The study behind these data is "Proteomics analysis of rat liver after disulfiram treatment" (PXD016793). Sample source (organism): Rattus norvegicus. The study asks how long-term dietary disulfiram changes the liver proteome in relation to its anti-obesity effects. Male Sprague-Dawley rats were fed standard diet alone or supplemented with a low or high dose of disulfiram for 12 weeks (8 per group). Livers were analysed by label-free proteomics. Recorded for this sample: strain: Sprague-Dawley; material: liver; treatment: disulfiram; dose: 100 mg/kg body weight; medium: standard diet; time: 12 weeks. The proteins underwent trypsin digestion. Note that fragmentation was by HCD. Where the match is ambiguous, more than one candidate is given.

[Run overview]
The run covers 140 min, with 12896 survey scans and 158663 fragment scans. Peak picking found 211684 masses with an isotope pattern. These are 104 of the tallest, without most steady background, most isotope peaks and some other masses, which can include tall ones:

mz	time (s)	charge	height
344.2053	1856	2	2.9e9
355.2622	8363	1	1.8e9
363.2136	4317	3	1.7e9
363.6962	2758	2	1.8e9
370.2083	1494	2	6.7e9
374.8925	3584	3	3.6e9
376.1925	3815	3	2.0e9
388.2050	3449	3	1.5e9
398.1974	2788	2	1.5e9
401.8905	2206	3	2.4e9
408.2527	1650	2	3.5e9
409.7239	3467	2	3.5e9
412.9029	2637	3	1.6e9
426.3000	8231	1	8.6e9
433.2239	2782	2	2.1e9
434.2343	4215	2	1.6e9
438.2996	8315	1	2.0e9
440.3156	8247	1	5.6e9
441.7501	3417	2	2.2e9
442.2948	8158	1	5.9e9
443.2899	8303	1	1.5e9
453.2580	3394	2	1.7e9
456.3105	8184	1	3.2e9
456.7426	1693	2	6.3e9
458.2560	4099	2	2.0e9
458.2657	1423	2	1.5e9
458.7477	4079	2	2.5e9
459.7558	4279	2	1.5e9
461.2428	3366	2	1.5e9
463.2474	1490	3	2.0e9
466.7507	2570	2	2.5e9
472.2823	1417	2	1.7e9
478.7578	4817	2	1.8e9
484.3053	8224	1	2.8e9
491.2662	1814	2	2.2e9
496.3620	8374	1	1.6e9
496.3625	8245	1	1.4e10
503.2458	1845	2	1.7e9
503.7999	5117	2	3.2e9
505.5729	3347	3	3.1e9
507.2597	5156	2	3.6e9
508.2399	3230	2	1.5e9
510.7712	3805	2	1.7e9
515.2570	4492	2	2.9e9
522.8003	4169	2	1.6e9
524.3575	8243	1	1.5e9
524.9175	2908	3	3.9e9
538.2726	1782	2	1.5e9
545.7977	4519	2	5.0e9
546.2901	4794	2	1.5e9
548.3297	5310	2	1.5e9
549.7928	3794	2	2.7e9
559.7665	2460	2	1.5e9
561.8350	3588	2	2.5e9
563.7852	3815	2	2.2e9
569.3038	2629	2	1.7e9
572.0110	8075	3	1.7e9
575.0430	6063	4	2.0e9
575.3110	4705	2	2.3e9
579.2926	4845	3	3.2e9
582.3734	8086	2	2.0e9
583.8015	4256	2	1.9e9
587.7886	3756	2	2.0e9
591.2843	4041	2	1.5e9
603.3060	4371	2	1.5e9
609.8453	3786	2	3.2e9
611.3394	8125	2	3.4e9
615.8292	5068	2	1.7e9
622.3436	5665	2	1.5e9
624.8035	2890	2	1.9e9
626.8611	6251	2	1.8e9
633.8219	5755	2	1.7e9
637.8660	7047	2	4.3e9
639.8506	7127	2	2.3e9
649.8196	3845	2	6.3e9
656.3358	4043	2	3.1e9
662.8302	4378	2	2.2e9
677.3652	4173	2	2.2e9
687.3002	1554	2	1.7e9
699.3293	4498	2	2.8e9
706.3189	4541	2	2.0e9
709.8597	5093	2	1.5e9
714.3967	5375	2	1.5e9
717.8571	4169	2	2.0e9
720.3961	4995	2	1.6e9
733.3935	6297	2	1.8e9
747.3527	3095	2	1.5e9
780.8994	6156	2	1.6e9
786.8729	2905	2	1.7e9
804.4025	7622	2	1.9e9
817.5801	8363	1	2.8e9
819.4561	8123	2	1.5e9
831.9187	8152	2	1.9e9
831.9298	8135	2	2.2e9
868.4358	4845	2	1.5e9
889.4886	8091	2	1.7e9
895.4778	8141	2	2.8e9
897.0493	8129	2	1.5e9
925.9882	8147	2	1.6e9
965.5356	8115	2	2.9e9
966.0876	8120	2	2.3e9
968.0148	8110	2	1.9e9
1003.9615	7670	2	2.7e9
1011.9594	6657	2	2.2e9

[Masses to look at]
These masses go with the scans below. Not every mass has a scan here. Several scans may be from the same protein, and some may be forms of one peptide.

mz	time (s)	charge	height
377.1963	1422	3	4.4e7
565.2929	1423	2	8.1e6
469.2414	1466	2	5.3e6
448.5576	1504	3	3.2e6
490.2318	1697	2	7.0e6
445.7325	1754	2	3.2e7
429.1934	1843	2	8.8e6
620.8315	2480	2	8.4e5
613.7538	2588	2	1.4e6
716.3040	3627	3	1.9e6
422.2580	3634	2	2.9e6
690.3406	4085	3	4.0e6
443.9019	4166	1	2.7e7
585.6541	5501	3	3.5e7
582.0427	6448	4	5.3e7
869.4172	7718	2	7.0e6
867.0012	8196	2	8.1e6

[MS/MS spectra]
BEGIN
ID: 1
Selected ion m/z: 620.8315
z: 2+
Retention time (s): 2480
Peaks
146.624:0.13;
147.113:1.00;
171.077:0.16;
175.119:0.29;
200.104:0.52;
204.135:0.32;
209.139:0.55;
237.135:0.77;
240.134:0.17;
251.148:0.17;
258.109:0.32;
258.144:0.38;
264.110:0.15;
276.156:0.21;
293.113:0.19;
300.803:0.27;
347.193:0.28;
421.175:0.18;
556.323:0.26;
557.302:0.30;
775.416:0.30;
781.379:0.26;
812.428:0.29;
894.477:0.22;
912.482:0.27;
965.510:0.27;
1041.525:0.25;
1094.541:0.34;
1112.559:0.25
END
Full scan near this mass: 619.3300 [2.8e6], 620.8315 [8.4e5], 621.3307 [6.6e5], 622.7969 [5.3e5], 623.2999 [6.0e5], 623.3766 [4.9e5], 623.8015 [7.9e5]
Peak identities: 147.113 y1 +K; 276.156 y2 +E; 347.193 y3 +A; 775.416 y7; 912.482 y8 +H; 1041.525 y9 +E; 1112.559 y10 +A; 781.379 b7; 894.477 b8 +L; 965.510 b9 +A; 1094.541 b10 +E; 258.144 y2-H2O; 556.323 y5-NH3
Plausible peptides:
#1 KAEHDSILAEK: 0.99
Source protein: Threonine--tRNA ligase 1, cytoplasmic (Tars1, Q5XHY5)

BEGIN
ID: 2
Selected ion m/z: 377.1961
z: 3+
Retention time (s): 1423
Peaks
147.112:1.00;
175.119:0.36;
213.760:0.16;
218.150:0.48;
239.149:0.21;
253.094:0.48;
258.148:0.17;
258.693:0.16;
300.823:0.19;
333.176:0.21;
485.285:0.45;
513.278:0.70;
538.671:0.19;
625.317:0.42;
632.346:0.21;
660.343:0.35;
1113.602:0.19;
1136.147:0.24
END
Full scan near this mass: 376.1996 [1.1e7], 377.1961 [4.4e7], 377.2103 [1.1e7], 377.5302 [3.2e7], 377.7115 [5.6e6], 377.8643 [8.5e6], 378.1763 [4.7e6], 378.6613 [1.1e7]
Peak identities: 147.112 y1 +K; 218.150 y2 +A; 333.176 y3 +D; 513.278 b4; 660.343 b5 +F; 239.149 b2-NH3; 485.285 a4; 632.346 a5; 253.094 internal HD
Plausible peptides:
#1 VRQEFHDAK: 0.95
Source protein: Threonine--tRNA ligase 1, cytoplasmic (Tars1, Q5XHY5)

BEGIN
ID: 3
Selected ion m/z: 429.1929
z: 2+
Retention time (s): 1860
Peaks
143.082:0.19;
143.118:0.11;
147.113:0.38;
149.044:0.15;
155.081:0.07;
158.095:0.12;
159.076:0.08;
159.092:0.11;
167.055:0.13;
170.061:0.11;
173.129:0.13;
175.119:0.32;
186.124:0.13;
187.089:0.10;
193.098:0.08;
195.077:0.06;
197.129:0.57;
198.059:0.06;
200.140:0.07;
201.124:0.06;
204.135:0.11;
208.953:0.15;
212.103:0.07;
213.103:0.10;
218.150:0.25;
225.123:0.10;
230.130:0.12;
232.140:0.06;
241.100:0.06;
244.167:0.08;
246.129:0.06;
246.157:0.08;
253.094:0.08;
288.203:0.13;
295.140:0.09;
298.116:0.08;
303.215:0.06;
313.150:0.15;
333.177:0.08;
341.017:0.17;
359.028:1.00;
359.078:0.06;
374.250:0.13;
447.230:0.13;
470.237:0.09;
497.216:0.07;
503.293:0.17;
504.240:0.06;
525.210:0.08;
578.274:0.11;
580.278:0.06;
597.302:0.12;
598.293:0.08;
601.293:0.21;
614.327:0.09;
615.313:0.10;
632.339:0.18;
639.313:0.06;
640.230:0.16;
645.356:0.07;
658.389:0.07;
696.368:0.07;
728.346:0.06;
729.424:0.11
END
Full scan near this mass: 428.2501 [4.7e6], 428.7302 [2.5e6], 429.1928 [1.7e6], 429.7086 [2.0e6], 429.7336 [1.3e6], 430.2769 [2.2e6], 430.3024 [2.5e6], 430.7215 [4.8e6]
Against scan 2, this peptide measures about 272.20 Da lighter. The peaks in common include that scan's y1, y2 and y3.
Peak identities: 147.113 y1 +K; 218.150 y2 +A; 333.177 y3 +D; 470.237 y4 +H; 525.210 b4; 640.230 b5 +D; 200.140 y2-H2O; 201.124 y2-NH3; 497.216 a4
Plausible peptides:
#1 [Gln->pyro-Glu]-QEFHDAK: 0.90
Source protein: Threonine--tRNA ligase 1, cytoplasmic (Tars1, Q5XHY5)

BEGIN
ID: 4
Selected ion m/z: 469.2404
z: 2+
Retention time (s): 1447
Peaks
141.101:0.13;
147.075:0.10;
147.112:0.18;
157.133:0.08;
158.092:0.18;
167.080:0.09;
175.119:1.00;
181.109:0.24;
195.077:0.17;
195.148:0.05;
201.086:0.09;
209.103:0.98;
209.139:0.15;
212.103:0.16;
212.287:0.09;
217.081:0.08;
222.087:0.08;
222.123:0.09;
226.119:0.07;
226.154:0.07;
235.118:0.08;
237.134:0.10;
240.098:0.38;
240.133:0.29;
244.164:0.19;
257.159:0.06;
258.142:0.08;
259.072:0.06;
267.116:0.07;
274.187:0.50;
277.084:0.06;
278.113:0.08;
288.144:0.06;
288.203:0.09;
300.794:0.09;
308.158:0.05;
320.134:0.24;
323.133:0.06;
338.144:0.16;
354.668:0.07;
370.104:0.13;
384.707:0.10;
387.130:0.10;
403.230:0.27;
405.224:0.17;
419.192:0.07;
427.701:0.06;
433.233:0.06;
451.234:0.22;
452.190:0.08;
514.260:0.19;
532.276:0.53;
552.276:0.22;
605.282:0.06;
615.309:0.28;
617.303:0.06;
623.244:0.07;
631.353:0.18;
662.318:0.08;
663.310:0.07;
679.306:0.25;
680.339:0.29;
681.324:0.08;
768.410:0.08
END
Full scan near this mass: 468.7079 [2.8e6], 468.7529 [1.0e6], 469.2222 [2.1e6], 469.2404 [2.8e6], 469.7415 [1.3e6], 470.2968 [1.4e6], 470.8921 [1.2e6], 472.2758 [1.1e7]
Peak identities: 175.119 y1 +R; 451.234 y3 +FE; 552.276 y4 +T; 680.339 y5 +Q; 258.142 b2 +EK; 158.092 y1-NH3; 662.318 y5-H2O; 663.310 y5-NH3; 240.133 b2-H2O; 617.303 b5-NH3
Plausible peptides:
#1 EKQTFER: 0.95
Source protein: Threonine--tRNA ligase 1, cytoplasmic (Tars1, Q5XHY5)

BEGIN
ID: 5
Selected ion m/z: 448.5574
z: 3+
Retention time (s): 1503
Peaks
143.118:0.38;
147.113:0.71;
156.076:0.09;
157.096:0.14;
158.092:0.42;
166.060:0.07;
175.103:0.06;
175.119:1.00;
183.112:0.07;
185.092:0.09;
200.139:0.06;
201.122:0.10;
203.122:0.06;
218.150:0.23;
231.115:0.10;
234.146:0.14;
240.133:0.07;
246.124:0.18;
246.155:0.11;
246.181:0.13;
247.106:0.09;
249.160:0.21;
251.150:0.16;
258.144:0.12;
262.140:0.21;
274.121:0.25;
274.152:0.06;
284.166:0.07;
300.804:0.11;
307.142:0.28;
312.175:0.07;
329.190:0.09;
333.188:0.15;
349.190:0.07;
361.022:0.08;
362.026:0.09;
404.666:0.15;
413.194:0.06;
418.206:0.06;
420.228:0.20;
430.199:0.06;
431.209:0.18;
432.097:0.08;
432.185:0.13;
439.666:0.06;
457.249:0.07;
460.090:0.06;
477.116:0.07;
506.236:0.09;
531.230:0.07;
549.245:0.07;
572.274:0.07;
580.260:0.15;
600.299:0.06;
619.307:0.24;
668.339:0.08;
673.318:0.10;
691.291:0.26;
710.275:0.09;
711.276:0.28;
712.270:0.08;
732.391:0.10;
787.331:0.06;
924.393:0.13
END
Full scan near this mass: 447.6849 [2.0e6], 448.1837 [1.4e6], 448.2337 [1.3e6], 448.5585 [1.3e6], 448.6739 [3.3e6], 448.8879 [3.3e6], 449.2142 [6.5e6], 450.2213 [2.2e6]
Peak identities: 175.119 y1 +R; 329.190 y3 +GP; 457.249 y4 +Q; 572.274 y5 +D; 673.318 y6 +T; 200.139 b2 +KA; 600.299 b6; 158.092 y1-NH3; 183.112 b2-NH3
Plausible peptides:
#1 KAAAEEATDQGPR: 0.99
Source protein: SH2 domain-containing protein 4A (Sh2d4a, Q6AYC8)

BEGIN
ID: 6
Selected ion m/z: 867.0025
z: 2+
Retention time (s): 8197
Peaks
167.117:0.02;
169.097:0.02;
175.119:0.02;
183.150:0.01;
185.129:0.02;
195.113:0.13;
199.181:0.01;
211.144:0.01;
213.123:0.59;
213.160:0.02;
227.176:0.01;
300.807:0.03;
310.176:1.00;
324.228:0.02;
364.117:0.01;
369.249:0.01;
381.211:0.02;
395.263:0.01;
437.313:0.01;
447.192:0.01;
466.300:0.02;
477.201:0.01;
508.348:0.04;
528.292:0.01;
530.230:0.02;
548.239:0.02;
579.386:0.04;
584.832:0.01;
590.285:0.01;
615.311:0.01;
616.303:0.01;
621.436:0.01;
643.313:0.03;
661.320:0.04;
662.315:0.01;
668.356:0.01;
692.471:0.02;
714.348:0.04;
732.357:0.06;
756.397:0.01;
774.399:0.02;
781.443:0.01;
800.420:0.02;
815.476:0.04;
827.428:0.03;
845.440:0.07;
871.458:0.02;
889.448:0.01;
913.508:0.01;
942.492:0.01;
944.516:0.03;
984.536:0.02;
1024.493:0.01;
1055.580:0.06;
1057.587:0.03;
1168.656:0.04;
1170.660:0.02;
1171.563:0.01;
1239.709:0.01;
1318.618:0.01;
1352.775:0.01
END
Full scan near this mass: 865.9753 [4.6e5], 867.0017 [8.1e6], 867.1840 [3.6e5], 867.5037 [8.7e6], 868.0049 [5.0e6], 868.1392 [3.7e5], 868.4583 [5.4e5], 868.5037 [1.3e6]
Peak identities: 213.123 y2 +PP; 310.176 y3 +P; 381.211 y4 +A; 185.129 b2 +IA; 661.320 b6; 774.399 b7 +L; 845.440 b8 +A; 942.492 b9 +P; 1055.580 b10 +L; 1168.656 b11 +L; 1352.775 b13 +LA; 195.113 y2-H2O; 167.117 b2-H2O; 528.292 b5-H2O; 643.313 b6-H2O; 756.397 b7-H2O; 781.443 b8-CH4SO; 827.428 b8-H2O; 169.097 internal AP; 183.150 internal PL-CO; 199.181 internal LL-CO; 211.144 internal PL; 227.176 internal LL; 324.228 internal PLL; 364.117 internal TM[Oxidation]D; 369.249 internal LLAA; 395.263 internal LAPL; 437.313 internal PLLL; 447.192 internal M[Oxidation]DLA; 477.201 internal LTM[Oxidation]D; 508.348 internal PLLLA; 579.386 internal PLLLAA
Plausible peptides:
#1 IALTM[Oxidation]DLAPLLLAAPPP: 0.99
Source protein: UPF0598 protein C8orf82 homolog (Q642A4)
Likely also present: IVVQGEPGDEFFIILEGTAAVLQR (3+, m/z 867.80): 175.119 y1; 213.160 b2; 944.516 y9; 1024.493 b10; 1171.563 b11; 1318.618 b12

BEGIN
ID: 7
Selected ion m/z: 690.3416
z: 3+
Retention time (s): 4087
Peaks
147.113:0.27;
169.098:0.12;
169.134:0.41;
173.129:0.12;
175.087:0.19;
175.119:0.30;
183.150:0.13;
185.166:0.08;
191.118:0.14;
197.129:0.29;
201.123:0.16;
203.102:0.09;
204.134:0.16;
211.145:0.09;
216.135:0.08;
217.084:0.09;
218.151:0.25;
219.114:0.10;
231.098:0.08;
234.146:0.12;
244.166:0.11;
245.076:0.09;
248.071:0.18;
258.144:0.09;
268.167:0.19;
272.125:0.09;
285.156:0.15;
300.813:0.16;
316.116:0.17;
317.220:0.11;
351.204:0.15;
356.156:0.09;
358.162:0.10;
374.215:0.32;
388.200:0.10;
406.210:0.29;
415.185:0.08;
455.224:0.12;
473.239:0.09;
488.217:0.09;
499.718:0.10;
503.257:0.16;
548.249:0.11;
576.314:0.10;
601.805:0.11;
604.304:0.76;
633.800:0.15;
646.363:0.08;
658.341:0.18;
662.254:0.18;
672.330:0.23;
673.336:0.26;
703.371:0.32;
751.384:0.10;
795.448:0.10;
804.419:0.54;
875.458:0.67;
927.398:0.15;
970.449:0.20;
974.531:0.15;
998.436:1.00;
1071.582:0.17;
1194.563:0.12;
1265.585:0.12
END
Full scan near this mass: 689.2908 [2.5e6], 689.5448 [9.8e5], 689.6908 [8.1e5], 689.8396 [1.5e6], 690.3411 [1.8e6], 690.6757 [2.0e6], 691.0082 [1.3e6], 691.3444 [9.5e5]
Peak identities: 175.119 y1 +R; 374.215 y4 +GAA; 503.257 y5 +E; 604.304 y6 +T; 703.371 y7 +V; 804.419 y8 +T; 875.458 y9 +A; 974.531 y10 +V; 1071.582 y11 +P; 248.071 b2 +SC[Carbamidomethyl]; 662.254 b5 +EER; 927.398 b8 +PPA; 998.436 b9 +A; 499.718 b9^2; 548.249 b10^2 +P; 1194.563 b11 +V; 1265.585 b12 +A; 169.098 internal PA; 169.134 internal PV-CO; 173.129 internal TV-CO; 197.129 internal PV; 201.123 internal TV; 203.102 internal TE-CO; 231.098 internal TE; 268.167 internal APV
Plausible peptides:
#1 SC[Carbamidomethyl]EERPPAAPVATVTEGAAR: 0.99
Source protein: tRNA (guanine(26)-N(2))-dimethyltransferase (Trmt1, A0A140UHW6)

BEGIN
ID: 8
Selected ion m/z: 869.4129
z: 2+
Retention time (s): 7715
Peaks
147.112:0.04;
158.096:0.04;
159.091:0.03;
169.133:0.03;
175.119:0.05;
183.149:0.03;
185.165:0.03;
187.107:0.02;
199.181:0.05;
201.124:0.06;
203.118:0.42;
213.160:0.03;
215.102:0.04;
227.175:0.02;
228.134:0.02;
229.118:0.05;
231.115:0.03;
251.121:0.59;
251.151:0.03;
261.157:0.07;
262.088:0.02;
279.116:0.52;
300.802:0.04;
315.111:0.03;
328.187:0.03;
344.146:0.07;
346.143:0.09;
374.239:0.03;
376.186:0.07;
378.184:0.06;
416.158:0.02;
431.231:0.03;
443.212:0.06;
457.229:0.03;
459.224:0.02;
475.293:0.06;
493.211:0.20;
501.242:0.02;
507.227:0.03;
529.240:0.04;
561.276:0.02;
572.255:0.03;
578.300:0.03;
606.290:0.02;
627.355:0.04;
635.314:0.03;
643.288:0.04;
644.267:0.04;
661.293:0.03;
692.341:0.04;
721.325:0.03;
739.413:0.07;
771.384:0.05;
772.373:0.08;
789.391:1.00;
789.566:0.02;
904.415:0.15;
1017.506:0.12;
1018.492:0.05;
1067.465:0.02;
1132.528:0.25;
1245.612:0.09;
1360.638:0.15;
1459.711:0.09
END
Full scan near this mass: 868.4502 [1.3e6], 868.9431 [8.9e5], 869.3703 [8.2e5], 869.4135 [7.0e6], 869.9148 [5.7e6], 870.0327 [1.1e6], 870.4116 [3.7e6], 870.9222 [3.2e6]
Peak identities: 147.112 y1 +K; 261.157 y2 +N; 374.239 y3 +L; 475.293 y4 +T; 635.314 y5 +C[Carbamidomethyl]; 692.341 y6 +G; 789.391 y7 +P; 904.415 y8 +D; 1017.506 y9 +L; 1132.528 y10 +D; 1245.612 y11 +I; 1360.638 y12 +D; 1459.711 y13 +V; 279.116 b2 +FM; 378.184 b3 +V; 493.211 b4 +D; 606.290 b5 +I; 721.325 b6 +D; 771.384 y7-H2O; 772.373 y7-NH3; 251.121 a2; 578.300 a5; 187.107 internal VD-CO; 201.124 internal DI-CO; 215.102 internal VD; 228.134 internal LN; 229.118 internal DI; 231.115 internal MV; 315.111 internal PGC[Carbamidomethyl]; 328.187 internal VDI; 344.146 internal DID; 346.143 internal MVD; 416.158 internal PGC[Carbamidomethyl]T; 443.212 internal VDID; 457.229 internal DIDL; 459.224 internal MVDI; 529.240 internal PGC[Carbamidomethyl]TL; 643.288 internal PGC[Carbamidomethyl]TLN
Plausible peptides:
#1 FMVDIDLDPGC[Carbamidomethyl]TLNK: 0.99
Source protein: Threonine--tRNA ligase 1, cytoplasmic (Tars1, Q5XHY5)

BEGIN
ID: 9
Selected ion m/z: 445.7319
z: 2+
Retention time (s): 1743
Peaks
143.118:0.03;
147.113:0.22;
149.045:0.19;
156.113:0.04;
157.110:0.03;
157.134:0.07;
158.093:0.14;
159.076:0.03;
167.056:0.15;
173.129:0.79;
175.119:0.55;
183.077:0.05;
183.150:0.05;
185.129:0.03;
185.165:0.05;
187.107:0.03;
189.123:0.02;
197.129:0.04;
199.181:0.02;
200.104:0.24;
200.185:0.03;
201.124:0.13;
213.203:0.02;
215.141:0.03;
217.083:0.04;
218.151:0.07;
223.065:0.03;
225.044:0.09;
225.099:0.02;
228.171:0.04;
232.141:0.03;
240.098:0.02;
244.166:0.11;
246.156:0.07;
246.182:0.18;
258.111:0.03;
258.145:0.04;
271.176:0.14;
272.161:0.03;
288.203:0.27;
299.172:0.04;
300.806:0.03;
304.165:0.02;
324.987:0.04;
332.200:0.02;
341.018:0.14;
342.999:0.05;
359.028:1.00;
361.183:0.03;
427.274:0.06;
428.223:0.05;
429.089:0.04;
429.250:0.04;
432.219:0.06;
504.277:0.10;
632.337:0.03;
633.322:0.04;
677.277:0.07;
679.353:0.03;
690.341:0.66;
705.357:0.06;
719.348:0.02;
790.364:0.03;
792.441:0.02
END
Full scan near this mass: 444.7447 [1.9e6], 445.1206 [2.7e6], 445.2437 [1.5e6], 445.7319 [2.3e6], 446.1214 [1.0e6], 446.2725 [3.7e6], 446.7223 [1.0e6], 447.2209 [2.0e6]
Peak identities: 175.119 y1 +R; 304.165 y2 +E; 504.277 y4 +TV; 633.322 y5 +E; 690.341 y6 +G; 201.124 b2 +TV; 258.145 b3 +G; 157.110 y1-H2O; 158.093 y1-NH3; 173.129 a2
Plausible peptides:
#1 TVGETVER: 0.98
Source protein: Threonine--tRNA ligase 1, cytoplasmic (Tars1, Q5XHY5)

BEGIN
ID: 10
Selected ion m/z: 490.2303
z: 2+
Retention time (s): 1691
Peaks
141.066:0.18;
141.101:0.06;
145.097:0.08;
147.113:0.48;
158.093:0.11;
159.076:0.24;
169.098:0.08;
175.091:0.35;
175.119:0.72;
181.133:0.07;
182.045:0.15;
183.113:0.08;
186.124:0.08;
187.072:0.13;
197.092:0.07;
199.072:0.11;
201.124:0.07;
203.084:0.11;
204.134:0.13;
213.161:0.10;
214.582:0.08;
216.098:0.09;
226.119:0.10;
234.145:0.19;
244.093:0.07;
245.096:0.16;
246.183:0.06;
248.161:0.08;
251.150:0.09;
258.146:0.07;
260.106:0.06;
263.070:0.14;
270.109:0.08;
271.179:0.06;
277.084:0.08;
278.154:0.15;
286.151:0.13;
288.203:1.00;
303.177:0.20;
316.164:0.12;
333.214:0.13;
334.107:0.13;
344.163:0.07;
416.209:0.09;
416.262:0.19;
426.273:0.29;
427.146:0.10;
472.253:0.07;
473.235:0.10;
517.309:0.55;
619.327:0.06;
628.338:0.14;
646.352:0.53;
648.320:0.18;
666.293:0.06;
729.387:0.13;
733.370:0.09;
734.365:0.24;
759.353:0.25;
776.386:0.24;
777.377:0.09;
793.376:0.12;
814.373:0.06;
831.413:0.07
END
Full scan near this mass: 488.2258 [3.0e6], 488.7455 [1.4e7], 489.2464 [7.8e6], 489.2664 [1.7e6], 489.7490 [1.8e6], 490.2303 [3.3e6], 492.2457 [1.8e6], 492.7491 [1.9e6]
Peak identities: 175.119 y1 +R; 303.177 y2 +Q; 416.262 y3 +L; 517.309 y4 +T; 646.352 y5 +E; 187.072 b2 +AD; 334.107 b3 +M[Oxidation]; 158.093 y1-NH3; 286.151 y2-NH3; 628.338 y5-H2O; 729.387 y6-CH4SO; 270.109 b3-CH4SO; 159.076 a2
Plausible peptides:
#1 ADM[Oxidation]ETLQR: 0.99
Source protein: Threonine--tRNA ligase 1, cytoplasmic (Tars1, Q5XHY5)

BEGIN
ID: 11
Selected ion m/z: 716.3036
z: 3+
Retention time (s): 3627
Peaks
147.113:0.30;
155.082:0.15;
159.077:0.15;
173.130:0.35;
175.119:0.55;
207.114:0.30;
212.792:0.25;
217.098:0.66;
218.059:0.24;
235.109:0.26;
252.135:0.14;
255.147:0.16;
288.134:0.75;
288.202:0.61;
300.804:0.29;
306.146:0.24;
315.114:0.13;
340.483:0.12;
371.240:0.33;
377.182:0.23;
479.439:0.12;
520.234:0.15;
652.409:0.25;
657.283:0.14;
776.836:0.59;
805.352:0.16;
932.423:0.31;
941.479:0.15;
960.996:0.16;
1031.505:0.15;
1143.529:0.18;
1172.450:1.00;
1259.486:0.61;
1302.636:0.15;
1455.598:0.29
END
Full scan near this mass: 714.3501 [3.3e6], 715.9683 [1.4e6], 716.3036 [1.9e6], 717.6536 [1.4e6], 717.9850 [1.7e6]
Peak identities: 175.119 y1 +R; 520.234 y4 +C[Carbamidomethyl]GQ; 657.283 y5 +H; 1172.450 y9; 1259.486 y10 +S; 1455.598 y12 +PV; 776.836 y13^2 +P; 805.352 y14^2 +G; 235.109 b2 +FS; 306.146 b3 +A; 377.182 b4 +A; 217.098 b2-H2O; 288.134 b3-H2O; 207.114 a2; 155.082 internal GP; 159.077 internal SA; 218.059 internal C[Carbamidomethyl]G; 252.135 internal GPP; 315.114 internal C[Carbamidomethyl]GP
Plausible peptides:
#1 FSAAC[Carbamidomethyl]GPPVSPEC[Carbamidomethyl]EHC[Carbamidomethyl]GQR via the M+1 peak: 0.99
Source protein: tRNA (guanine(26)-N(2))-dimethyltransferase (Trmt1, A0A140UHW6)

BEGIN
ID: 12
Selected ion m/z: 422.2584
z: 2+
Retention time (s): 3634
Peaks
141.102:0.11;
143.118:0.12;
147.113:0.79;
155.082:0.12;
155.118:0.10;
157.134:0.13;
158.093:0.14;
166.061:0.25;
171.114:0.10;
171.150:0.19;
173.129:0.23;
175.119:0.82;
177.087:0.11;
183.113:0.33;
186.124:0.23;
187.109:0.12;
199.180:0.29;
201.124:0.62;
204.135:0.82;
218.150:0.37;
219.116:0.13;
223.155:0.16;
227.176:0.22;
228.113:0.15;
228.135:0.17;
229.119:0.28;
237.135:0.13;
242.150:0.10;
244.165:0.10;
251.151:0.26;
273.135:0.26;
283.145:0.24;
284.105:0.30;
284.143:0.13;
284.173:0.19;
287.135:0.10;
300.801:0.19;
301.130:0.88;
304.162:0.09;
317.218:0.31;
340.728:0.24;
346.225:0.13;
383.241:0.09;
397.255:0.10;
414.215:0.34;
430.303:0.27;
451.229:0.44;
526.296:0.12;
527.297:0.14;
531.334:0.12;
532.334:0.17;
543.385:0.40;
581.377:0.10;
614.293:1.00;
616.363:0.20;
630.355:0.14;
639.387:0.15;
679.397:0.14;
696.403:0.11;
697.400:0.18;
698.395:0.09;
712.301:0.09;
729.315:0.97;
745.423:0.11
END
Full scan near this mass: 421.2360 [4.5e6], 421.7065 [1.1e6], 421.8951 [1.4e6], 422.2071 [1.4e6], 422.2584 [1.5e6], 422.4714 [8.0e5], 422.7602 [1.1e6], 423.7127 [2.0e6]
Peak identities: 147.113 y1 +K; 204.135 y2 +G; 317.218 y3 +L; 430.303 y4 +L; 543.385 y5 +I; 340.728 y6^2 +H; 301.130 b2 +YH; 414.215 b3 +I; 527.297 b4 +L; 697.400 b6 +LG; 186.124 y2-H2O; 187.109 y2-NH3; 679.397 b6-H2O; 273.135 a2
Plausible peptides:
#1 YHILLGK: 0.99
Source protein: Stabilin-2 (rCG_48889, A6IFK3)

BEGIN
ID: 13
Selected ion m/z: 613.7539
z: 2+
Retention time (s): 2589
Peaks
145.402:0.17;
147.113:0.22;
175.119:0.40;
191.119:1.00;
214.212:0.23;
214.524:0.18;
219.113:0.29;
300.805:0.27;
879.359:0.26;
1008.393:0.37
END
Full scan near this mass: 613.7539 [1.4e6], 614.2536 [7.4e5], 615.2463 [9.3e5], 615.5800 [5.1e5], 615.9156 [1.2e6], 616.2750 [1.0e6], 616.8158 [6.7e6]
Peak identities: 147.113 y1 +K; 879.359 y7; 1008.393 y8 +E; 219.113 b2 +AF; 191.119 a2
Plausible peptides:
#1 AFEDMDQNEK: 0.90
Source protein: Stabilin-2 (rCG_48889, A6IFK3)

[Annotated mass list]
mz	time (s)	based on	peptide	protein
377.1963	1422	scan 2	VRQEFHDAK	Tars1
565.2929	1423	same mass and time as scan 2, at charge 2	VRQEFHDAK	Tars1
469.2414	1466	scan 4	EKQTFER	Tars1
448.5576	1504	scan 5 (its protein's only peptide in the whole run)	KAAAEEATDQGPR	Sh2d4a (rests on one peptide)
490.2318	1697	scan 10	ADM[Oxidation]ETLQR	Tars1
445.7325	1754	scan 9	TVGETVER	Tars1
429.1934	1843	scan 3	[Gln->pyro-Glu]-QEFHDAK	Tars1
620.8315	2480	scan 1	KAEHDSILAEK	Tars1
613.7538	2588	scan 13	AFEDMDQNEK	Stabilin-2 (A6IFK3)
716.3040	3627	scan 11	FSAAC[Carbamidomethyl]GPPVSPEC[Carbamidomethyl]EHC[Carbamidomethyl]GQR via the M+1 peak	Trmt1
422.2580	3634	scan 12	YHILLGK	Stabilin-2 (A6IFK3)
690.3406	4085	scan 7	SC[Carbamidomethyl]EERPPAAPVATVTEGAAR	Trmt1
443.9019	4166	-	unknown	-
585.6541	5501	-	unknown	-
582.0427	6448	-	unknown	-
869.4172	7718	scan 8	FMVDIDLDPGC[Carbamidomethyl]TLNK	Tars1
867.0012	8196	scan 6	IALTM[Oxidation]DLAPLLLAAPPP	UPF0598 protein C8orf82 homolog (Q642A4)

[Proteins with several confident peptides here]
- Scans 1, 2, 3, 4, 8, 9 and 10: 7 peptides of Threonine--tRNA ligase 1, cytoplasmic (Tars1, Q5XHY5). These scans cover residues 37-47, 184-190, 261-268, 609-632 and 672-679 of its 695 residues.
- Scans 7 and 11: 2 peptides of tRNA (guanine(26)-N(2))-dimethyltransferase (Trmt1, A0A140UHW6). These scans cover residues 45-64 and 371-389 of its 663 residues.
- Scans 12 and 13: 2 peptides of Stabilin-2 (rCG_48889, A6IFK3). These scans cover residues 40-49 and 64-70 of its 1540 residues.